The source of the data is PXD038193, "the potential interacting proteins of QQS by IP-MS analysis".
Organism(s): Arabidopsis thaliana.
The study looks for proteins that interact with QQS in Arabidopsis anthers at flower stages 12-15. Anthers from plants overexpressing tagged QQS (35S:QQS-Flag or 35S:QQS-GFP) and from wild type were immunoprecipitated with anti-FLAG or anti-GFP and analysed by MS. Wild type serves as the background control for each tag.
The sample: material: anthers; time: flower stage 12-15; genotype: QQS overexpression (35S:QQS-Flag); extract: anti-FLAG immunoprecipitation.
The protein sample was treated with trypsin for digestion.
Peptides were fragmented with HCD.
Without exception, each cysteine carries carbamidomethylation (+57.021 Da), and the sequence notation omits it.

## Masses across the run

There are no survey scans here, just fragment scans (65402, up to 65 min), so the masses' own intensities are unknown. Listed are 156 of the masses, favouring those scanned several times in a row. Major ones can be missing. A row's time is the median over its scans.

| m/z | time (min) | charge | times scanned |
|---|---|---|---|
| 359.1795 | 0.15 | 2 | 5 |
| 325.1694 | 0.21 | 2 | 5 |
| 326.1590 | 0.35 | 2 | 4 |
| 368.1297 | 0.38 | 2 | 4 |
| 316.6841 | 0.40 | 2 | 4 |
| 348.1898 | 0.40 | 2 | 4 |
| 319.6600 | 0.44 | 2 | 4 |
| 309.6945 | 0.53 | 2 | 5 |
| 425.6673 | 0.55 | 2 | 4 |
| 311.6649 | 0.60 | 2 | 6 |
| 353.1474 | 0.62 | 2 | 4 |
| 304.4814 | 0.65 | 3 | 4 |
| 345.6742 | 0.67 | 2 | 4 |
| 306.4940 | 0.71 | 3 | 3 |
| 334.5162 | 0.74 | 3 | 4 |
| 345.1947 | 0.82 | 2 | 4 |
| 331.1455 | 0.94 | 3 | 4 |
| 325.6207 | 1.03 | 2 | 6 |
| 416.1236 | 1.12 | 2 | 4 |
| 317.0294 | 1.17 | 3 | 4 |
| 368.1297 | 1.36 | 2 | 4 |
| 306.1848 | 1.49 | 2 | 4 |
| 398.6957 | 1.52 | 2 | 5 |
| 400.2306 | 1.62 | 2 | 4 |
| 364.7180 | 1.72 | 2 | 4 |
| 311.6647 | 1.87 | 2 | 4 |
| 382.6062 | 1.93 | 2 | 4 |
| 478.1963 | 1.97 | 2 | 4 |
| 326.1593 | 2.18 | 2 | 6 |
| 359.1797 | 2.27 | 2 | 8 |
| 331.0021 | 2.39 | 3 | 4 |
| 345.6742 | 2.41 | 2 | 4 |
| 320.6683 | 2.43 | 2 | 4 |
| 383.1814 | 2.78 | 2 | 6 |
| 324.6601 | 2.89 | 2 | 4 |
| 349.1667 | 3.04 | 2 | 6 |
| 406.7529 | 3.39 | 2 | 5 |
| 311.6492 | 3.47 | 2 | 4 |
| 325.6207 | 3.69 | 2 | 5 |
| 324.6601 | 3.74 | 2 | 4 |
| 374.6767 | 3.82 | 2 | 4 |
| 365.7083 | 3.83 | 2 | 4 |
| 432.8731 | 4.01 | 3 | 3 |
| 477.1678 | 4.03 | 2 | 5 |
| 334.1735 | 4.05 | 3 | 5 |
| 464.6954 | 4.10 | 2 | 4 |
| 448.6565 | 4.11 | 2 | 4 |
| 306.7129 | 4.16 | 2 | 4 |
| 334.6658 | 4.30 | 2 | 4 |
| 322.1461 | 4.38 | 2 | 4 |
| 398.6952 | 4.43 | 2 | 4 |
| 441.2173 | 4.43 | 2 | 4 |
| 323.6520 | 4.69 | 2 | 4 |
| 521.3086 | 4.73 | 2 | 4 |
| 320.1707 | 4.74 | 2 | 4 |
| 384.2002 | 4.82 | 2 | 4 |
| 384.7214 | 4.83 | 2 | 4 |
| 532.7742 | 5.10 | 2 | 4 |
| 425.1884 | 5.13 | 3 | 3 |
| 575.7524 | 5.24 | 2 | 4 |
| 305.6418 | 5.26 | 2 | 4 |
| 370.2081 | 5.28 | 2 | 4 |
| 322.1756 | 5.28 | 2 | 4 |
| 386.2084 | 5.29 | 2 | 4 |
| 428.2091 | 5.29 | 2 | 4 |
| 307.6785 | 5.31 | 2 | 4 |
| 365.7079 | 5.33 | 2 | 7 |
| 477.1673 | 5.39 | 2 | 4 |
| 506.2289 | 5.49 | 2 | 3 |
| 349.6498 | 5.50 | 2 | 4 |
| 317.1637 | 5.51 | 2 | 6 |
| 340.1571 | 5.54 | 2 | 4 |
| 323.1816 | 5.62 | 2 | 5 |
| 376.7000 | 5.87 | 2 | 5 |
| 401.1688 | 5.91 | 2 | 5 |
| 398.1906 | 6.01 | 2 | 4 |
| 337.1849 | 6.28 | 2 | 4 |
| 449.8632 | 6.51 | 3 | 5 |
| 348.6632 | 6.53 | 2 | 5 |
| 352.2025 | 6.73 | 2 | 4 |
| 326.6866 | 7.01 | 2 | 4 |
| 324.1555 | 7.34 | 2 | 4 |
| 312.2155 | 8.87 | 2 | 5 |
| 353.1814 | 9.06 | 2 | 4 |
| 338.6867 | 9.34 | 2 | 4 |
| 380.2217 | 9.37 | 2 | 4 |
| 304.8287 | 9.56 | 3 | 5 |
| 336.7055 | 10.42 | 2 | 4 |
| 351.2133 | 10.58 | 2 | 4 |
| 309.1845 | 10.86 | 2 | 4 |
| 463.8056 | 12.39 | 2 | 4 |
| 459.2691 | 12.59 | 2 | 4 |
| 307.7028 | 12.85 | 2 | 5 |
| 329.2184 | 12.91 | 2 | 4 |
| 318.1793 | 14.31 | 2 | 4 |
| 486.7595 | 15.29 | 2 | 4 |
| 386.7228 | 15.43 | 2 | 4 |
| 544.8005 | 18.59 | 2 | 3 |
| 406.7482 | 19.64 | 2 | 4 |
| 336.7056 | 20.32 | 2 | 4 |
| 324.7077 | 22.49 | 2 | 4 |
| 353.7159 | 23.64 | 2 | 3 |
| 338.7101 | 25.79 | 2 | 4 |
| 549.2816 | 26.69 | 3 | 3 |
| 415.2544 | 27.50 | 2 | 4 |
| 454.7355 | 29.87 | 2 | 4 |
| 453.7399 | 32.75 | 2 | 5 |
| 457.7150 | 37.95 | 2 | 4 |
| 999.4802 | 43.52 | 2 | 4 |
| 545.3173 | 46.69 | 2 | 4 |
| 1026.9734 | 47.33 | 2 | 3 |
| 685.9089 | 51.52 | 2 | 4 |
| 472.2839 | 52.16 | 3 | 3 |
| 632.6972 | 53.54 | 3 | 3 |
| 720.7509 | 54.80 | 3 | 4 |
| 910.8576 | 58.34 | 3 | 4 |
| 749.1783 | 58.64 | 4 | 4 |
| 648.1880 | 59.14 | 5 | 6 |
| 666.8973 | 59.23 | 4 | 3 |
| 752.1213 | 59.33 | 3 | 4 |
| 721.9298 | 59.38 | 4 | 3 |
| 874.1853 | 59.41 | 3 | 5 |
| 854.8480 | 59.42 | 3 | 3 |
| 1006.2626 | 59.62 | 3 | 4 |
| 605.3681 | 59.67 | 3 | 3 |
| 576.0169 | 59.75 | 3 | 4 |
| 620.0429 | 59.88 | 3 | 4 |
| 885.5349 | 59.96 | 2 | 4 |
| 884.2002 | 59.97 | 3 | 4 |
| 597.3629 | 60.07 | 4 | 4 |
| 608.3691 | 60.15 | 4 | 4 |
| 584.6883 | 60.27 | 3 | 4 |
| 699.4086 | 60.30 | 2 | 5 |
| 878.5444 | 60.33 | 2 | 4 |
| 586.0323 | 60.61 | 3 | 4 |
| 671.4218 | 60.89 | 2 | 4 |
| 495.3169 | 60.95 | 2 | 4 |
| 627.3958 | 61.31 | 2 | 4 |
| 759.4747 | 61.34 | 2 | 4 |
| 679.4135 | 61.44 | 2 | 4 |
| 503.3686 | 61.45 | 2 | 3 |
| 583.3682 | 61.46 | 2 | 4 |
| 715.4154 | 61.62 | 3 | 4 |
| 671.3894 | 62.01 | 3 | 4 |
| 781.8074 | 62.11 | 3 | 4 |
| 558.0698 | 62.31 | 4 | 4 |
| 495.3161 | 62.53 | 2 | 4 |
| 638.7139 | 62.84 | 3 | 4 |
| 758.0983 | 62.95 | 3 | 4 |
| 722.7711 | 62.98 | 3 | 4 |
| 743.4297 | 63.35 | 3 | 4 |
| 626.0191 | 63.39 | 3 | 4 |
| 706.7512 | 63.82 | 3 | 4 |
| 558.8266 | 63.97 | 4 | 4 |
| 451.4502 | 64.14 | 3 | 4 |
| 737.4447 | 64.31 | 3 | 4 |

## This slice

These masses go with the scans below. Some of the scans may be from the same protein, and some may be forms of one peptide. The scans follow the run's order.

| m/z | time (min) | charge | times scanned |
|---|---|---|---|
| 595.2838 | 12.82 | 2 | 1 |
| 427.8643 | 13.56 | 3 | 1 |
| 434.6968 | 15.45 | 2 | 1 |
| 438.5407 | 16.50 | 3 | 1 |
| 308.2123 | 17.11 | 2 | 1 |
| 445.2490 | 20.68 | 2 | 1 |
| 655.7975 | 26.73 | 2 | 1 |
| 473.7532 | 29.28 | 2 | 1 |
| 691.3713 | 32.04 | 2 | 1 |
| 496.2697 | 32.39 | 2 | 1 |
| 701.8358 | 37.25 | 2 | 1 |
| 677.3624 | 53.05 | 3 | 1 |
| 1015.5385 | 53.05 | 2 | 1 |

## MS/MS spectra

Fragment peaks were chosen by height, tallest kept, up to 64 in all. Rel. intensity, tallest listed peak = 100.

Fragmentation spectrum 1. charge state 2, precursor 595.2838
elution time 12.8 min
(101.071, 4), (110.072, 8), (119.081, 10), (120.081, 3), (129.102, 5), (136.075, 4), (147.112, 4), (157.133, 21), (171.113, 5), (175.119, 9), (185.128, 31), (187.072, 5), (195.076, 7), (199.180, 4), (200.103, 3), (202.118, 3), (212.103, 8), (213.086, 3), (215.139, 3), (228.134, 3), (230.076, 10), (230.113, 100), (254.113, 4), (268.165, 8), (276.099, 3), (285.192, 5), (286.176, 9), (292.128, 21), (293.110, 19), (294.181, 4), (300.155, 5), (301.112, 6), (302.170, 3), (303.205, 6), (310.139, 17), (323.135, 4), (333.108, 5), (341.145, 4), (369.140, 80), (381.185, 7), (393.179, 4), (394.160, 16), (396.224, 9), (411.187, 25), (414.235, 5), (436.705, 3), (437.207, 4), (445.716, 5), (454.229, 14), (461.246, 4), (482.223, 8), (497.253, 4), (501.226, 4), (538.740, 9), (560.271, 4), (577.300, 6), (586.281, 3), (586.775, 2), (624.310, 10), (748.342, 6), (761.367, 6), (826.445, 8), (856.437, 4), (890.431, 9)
Annotated peaks: 110.072 is imm. H | 136.075 is imm. Y | 171.113 is b2 | 175.119 is y1 | 300.155 is b3 | 381.185 is y6(2+) | 411.187 is b4-H2O | 436.705 is y7-H2O(2+) | 461.246 is y4 | 501.226 is y8-H2O(2+) | 538.740 is y9(2+) | 586.281 is precursor-H2O(2+) | 586.775 is precursor-NH3(2+) | 624.310 is y5 | 761.367 is y6
Likeliest peptide: LGEEHYNTAR
Assignment confidence: 99%
Next best: none
From: ATP synthase subunit beta-1, mitochondrial (At5g08670, P83483) (or a close relative)

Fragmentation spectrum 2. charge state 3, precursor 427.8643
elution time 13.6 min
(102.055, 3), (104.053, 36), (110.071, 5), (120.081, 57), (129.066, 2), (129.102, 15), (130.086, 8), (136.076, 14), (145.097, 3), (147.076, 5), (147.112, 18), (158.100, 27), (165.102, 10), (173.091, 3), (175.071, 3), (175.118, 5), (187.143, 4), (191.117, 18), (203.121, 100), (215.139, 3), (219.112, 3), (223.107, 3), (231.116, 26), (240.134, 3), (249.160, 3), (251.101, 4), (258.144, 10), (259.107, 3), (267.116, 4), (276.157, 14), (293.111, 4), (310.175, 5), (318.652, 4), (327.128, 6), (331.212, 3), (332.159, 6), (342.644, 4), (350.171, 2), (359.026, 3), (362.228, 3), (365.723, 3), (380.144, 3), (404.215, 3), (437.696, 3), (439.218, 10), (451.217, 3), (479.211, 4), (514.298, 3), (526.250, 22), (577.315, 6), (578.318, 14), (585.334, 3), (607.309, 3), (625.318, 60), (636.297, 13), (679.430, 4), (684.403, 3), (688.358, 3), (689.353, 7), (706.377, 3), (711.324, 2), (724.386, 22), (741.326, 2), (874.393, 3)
Annotated peaks: -
Likeliest peptide: not identified

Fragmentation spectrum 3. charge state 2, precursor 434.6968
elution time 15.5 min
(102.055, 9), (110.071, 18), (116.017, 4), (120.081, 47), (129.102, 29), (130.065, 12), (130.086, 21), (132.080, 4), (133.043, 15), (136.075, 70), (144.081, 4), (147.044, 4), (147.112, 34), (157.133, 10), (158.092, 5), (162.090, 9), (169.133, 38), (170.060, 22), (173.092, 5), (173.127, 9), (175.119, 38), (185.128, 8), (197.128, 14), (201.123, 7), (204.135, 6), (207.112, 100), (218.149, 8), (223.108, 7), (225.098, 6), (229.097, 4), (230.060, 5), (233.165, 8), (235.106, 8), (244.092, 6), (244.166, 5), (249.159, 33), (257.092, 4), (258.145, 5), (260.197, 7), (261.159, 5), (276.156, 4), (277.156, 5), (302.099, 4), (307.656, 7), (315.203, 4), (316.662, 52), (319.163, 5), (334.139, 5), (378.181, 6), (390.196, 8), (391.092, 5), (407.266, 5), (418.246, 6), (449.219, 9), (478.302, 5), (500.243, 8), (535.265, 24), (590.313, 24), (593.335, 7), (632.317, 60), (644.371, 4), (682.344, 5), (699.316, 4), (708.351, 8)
Annotated peaks: 120.081 is imm. F | 129.102 is y1-H2O | 130.086 is y1-NH3 | 133.043 is a1 | 147.112 is y1 | 260.197 is y2 | 391.092 is b3 | 407.266 is y3 | 478.302 is y4 | 593.335 is y5 | 708.351 is y6
Likeliest peptide: CDDAFIK
Assignment confidence: 98%
Next best: none
From: Type III polyketide synthase A (PKSA, O23674)

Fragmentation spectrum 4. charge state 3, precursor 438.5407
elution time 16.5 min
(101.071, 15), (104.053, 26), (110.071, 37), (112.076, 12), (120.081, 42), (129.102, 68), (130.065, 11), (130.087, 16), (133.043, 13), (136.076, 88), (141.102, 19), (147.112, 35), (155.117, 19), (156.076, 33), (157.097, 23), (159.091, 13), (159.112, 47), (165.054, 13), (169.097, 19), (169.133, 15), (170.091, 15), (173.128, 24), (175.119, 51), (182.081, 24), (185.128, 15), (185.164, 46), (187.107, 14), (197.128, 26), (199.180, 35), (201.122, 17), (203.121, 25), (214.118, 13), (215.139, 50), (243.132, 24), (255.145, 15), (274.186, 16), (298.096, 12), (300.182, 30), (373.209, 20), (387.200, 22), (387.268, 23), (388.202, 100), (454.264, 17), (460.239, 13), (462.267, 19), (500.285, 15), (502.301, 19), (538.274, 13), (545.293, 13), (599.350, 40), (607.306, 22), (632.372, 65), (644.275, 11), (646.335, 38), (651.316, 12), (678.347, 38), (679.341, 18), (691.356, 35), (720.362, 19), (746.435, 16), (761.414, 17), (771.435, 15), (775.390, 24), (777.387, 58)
Annotated peaks: 104.053 is imm. M | 110.071 is imm. H | 133.043 is imm. C(cam) | 175.119 is y1 | 300.182 is y5(2+) | 387.268 is y3 | 502.301 is y4 | 599.350 is y5 | 771.435 is y7
Likeliest peptide: NMCHTAPDVLR
Assignment confidence: 90%
Next best: none
From: Uroporphyrinogen decarboxylase 1, chloroplastic (HEME1, Q93ZB6)

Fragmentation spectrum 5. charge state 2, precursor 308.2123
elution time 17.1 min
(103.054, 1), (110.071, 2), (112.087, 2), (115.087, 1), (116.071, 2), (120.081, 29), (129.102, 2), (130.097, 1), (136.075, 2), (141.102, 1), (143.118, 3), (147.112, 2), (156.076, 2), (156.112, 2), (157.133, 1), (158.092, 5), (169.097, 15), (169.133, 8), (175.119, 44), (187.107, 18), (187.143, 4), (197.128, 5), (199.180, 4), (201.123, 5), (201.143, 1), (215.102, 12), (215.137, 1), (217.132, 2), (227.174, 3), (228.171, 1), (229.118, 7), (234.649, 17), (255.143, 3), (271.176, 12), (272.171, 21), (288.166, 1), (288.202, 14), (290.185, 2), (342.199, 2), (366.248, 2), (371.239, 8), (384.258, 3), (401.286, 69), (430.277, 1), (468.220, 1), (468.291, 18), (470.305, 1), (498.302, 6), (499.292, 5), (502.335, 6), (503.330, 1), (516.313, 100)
Annotated peaks: -
Likeliest peptide: no confident match

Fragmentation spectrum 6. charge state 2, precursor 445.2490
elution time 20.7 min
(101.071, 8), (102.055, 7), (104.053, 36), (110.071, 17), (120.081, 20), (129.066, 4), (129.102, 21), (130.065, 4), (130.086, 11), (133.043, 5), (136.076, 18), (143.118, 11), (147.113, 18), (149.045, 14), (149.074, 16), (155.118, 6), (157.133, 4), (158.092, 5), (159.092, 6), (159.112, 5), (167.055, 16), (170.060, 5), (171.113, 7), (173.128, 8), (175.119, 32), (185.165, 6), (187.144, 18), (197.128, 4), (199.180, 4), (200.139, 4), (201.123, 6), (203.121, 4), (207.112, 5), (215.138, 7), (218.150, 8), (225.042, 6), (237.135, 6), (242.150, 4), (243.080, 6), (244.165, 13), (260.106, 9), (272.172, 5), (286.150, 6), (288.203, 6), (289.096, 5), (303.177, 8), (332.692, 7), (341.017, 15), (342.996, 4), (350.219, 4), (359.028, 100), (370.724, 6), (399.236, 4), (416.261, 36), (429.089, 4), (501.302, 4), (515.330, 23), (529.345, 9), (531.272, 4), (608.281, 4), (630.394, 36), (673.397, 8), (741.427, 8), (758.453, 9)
Annotated peaks: 101.071 is imm. Q | 104.053 is imm. M | 158.092 is y1-NH3 | 175.119 is y1 | 243.080 is b2-NH3 | 260.106 is b2 | 288.203 is y2 | 370.724 is y6-H2O(2+) | 399.236 is y3-NH3 | 416.261 is y3 | 529.345 is y4 | 630.394 is y5 | 741.427 is y6-NH3 | 758.453 is y6
Likeliest peptide: MQTLQLR
Assignment confidence: 99%
Next best: none
From: Acyl-CoA-binding domain-containing protein 4 (ACBP4, Q9MA55)

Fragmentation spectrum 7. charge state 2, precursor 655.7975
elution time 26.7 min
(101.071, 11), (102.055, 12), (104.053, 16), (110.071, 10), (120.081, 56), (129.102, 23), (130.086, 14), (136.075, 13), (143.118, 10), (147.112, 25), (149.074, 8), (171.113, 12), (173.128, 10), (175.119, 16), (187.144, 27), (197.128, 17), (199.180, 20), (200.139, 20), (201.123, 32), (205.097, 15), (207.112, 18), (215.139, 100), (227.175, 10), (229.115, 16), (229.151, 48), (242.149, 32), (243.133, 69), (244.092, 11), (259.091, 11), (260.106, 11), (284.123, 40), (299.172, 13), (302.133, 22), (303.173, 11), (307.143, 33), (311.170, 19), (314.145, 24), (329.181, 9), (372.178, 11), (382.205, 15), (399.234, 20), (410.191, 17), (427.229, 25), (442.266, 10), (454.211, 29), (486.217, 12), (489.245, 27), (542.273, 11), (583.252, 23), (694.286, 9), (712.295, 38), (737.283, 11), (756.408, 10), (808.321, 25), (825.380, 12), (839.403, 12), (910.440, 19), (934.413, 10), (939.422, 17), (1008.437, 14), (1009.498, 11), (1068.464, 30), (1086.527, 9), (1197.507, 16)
Annotated peaks: 102.055 is imm. E | 120.081 is imm. F | 129.102 is y1-H2O | 130.086 is y1-NH3 | 147.112 is y1 | 215.139 is a2 | 243.133 is b2 | 307.143 is y2 | 372.178 is b3 | 454.211 is y3 | 486.217 is b4 | 583.252 is y4 | 694.286 is y5-H2O | 712.295 is y5 | 825.380 is y6 | 939.422 is y7 | 1068.464 is y8 | 1197.507 is y9
Likeliest peptide: IEENIEEFCK
Assignment confidence: 99%
Next best: none
From: Type III polyketide synthase A (PKSA, O23674)

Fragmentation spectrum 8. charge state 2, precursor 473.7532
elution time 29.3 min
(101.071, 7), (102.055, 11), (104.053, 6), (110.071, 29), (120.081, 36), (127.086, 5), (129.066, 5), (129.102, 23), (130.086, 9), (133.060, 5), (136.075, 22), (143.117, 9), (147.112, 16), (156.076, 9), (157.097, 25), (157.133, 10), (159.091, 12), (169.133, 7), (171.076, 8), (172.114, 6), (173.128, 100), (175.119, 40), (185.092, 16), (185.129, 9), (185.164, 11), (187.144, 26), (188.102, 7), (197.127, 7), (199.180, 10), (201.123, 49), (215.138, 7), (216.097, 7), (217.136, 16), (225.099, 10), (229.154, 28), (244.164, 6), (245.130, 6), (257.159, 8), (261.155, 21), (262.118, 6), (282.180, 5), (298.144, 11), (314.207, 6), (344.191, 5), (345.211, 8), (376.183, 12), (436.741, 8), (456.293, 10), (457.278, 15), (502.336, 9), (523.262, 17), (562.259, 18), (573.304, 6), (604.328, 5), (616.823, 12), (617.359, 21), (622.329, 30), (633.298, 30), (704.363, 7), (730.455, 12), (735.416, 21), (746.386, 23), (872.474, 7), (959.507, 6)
Annotated peaks: 129.102 is y1-H2O | 130.086 is y1-NH3 | 147.112 is y1 | 159.091 is imm. W | 173.128 is a2 | 201.123 is b2 | 261.155 is y2 | 314.207 is b3 | 376.183 is y3 | 562.259 is y4 | 633.298 is y5 | 746.386 is y6
Likeliest peptide: SLIAWDNK
Assignment confidence: 99%
Next best: none
From: Acyl-CoA-binding domain-containing protein 4 (ACBP4, Q9MA55)

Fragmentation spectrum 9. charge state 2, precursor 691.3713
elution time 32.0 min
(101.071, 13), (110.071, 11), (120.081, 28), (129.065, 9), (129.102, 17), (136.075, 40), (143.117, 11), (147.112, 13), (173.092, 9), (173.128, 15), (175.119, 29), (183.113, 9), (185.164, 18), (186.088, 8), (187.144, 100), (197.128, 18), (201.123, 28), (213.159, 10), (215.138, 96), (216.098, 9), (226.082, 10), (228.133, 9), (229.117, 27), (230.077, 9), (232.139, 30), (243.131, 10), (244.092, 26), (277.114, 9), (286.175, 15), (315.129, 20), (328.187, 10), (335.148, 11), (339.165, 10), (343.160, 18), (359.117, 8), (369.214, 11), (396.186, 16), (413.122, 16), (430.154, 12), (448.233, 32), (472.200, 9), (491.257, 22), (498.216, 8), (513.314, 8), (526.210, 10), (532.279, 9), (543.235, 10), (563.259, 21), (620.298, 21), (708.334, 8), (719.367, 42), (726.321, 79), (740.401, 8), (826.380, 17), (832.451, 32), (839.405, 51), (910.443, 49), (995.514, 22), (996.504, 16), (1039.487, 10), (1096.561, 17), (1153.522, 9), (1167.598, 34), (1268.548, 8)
Annotated peaks: 136.075 is imm. Y | 175.119 is y1 | 187.144 is a2 | 197.128 is b2-H2O | 215.138 is b2 | 216.098 is internal-GGT | 226.082 is internal-EGG-H2O | 244.092 is internal-EGG | 286.175 is b3 | 343.160 is internal-VEGG | 369.214 is b4-H2O | 491.257 is y5 | 532.279 is b5-H2O | 620.298 is y6 | 719.367 is y7 | 832.451 is y8 | 995.514 is y9 | 1096.561 is y10 | 1167.598 is y11
Likeliest peptide: TIATYIVEGGTTR
Assignment confidence: 99%
Next best: none
From: Uroporphyrinogen decarboxylase 1, chloroplastic (HEME1, Q93ZB6)

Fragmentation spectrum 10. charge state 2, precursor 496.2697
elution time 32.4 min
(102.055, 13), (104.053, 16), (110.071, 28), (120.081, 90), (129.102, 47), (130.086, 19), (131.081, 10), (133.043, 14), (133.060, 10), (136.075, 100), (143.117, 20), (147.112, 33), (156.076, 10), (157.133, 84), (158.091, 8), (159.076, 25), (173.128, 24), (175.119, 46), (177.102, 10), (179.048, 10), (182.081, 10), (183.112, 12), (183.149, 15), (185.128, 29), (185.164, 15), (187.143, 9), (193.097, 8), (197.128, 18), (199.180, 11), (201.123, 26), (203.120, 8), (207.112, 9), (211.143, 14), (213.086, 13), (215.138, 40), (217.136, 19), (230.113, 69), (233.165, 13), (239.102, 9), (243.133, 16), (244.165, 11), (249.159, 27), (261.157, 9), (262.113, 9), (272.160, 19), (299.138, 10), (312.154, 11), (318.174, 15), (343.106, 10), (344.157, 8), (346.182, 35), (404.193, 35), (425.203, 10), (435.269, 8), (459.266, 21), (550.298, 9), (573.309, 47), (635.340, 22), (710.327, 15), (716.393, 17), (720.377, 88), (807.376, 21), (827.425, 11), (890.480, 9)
Annotated peaks: 120.081 is imm. F | 131.081 is a2 | 158.091 is y1-NH3 | 159.076 is b2 | 175.119 is y1 | 244.165 is a3 | 272.160 is b3 | 346.182 is y3 | 459.266 is y4 | 573.309 is y5 | 720.377 is y6 | 890.480 is y8
Likeliest peptide: TGIFNLGNR
Assignment confidence: 99%
Next best: none
From: Protein DEFECTIVE IN MERISTEM SILENCING 3 (DMS3, Q94A79)

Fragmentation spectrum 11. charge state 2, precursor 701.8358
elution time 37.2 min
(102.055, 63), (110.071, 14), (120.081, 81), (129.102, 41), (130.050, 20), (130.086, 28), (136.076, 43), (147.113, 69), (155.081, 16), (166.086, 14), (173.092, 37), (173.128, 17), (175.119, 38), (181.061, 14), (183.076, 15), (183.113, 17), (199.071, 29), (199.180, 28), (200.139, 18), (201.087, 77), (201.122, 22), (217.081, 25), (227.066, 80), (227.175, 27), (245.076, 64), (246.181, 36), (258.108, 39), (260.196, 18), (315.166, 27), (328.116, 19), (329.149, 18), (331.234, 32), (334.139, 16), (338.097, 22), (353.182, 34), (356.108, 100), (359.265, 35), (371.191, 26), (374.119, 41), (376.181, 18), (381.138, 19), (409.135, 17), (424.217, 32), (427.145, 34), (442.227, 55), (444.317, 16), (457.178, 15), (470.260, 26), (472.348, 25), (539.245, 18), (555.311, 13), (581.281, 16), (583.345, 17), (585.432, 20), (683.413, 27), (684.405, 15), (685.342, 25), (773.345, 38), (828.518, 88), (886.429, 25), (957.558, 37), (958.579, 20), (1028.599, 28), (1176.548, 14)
Annotated peaks: 120.081 is imm. F | 129.102 is y1-H2O | 130.086 is y1-NH3 | 136.076 is imm. Y | 147.113 is y1 | 173.128 is a2 | 183.113 is b2-H2O | 201.122 is b2 | 315.166 is b3 | 376.181 is y3 | 539.245 is y4 | 773.345 is y6 | 886.429 is y7
Likeliest peptide: LSNMAISFYNDK
Assignment confidence: 99%
Next best: none
From: Cystatin/monellin superfamily protein (MUG13.8, Q9FF68)

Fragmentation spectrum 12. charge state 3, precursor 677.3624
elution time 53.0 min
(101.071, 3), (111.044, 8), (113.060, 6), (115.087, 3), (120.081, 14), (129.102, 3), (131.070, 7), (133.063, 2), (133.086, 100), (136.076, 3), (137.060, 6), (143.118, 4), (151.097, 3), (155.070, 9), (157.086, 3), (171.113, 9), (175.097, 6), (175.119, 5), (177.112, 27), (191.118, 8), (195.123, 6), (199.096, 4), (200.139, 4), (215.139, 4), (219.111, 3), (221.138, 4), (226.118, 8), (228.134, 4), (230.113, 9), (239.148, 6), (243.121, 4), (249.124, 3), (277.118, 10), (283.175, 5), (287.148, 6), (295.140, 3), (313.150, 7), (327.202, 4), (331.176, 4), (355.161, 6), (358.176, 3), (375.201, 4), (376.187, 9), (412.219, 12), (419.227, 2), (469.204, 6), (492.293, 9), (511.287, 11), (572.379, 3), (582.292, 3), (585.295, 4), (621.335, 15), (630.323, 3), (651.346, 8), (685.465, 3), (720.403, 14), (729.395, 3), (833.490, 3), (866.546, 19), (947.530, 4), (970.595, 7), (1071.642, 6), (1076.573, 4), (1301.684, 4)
Annotated peaks: 101.071 is imm. Q | 120.081 is imm. F | 175.119 is y1 | 191.118 is a2 | 219.111 is b2 | 295.140 is internal-PSQ-H2O | 313.150 is internal-PSQ | 327.202 is internal-QVV | 355.161 is internal-PQE | 412.219 is internal-PSQV | 469.204 is internal-PQEN | 492.293 is y4 | 511.287 is internal-PSQVV | 582.292 is internal-PQENL | 621.335 is y5 | 630.323 is b6 | 651.346 is y11(2+) | 720.403 is y6 | 729.395 is b7 | 833.490 is y7 | 947.530 is y8 | 1076.573 is y9 | 1301.684 is y11
Likeliest peptide: AFPSQVVPQENLVEGFLR
Assignment confidence: 99%
Next best: none
From: Type III polyketide synthase A (PKSA, O23674)
Looks chimeric with: VALTGDIIALAGLK, charge 2, m/z 677.92; its peaks: 171.113 is b2 | 572.379 is y6 | 685.465 is y7 | 970.595 is y10 | 1071.642 is y11

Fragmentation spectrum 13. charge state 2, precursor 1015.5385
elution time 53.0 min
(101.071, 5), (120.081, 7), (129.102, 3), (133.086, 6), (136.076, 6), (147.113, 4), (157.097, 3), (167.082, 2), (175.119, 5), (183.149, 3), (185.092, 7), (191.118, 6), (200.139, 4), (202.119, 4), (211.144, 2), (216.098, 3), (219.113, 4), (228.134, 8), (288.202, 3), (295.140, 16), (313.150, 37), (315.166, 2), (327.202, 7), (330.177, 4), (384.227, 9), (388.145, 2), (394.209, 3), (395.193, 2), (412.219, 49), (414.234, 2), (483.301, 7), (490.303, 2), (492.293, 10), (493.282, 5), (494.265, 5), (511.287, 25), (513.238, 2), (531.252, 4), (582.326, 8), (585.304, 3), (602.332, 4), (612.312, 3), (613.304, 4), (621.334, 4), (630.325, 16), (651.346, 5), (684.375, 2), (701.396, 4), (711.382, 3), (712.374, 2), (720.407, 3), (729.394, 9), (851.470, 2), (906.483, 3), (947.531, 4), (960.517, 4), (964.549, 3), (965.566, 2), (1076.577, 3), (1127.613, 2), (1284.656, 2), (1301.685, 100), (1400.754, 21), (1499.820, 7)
The same neutral mass as scan 12, in a different charge state and at about the same time. The peaks in common include scan 12's y1, y4, y5, y6, y8, y9, y11 and y11(2+).
Annotated peaks: 101.071 is imm. Q | 120.081 is imm. F | 157.097 is internal-PS-CO | 167.082 is internal-PS-H2O | 175.119 is y1 | 185.092 is internal-PS | 191.118 is a2 | 200.139 is internal-QV-CO | 216.098 is internal-SQ | 219.113 is b2 | 228.134 is internal-QV | 288.202 is y2 | 295.140 is internal-PSQ-H2O | 313.150 is internal-PSQ | 315.166 is internal-SQV | 327.202 is internal-QVV | 412.219 is internal-PSQV | 414.234 is internal-SQVV | 492.293 is y4 | 511.287 is internal-PSQVV | 531.252 is b5 | 602.332 is a6 | 612.312 is b6-H2O | 613.304 is b6-NH3 | 621.334 is y5 | 630.325 is b6 | 651.346 is y11(2+) | 701.396 is a7 | 711.382 is b7-H2O | 720.407 is y6 | 729.394 is b7 | 906.483 is y16(2+) | 947.531 is y8 | 1076.577 is y9 | 1284.656 is y11-NH3 | 1301.685 is y11 | 1400.754 is y12 | 1499.820 is y13
Likeliest peptide: AFPSQVVPQENLVEGFLR
Assignment confidence: 99%
Next best: none
From: Type III polyketide synthase A (PKSA, O23674)

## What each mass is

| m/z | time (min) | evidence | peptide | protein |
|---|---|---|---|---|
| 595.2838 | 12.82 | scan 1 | LGEEHYNTAR | At5g08670 (or a close relative) |
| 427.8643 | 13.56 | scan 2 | unlabelled | - |
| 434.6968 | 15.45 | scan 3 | CDDAFIK | PKSA |
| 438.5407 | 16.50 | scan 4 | NMCHTAPDVLR | HEME1 |
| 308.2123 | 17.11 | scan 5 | unlabelled | - |
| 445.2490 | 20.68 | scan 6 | MQTLQLR | ACBP4 |
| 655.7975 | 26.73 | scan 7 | IEENIEEFCK | PKSA |
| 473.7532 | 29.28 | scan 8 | SLIAWDNK | ACBP4 |
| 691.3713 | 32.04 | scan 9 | TIATYIVEGGTTR | HEME1 |
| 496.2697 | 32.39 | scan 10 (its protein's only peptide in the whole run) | TGIFNLGNR | DMS3 (rests on one peptide) |
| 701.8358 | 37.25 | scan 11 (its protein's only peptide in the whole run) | LSNMAISFYNDK | MUG13.8 (rests on one peptide) |
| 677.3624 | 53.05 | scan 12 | AFPSQVVPQENLVEGFLR | PKSA |
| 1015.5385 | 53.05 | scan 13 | AFPSQVVPQENLVEGFLR | PKSA |

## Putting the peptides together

- Scans 3, 7, 12 and 13: 3 peptides of Type III polyketide synthase A (PKSA, O23674). These scans cover residues 34-51, 55-61 and 282-291 of its 395 residues.
- Scans 4 and 9: 2 peptides of Uroporphyrinogen decarboxylase 1, chloroplastic (HEME1, Q93ZB6). These scans cover residues 202-214 and 221-231 of its 418 residues.
- Scans 6 and 8: 2 peptides of Acyl-CoA-binding domain-containing protein 4 (ACBP4, Q9MA55). These scans cover residues 248-255 and 566-572 of its 668 residues.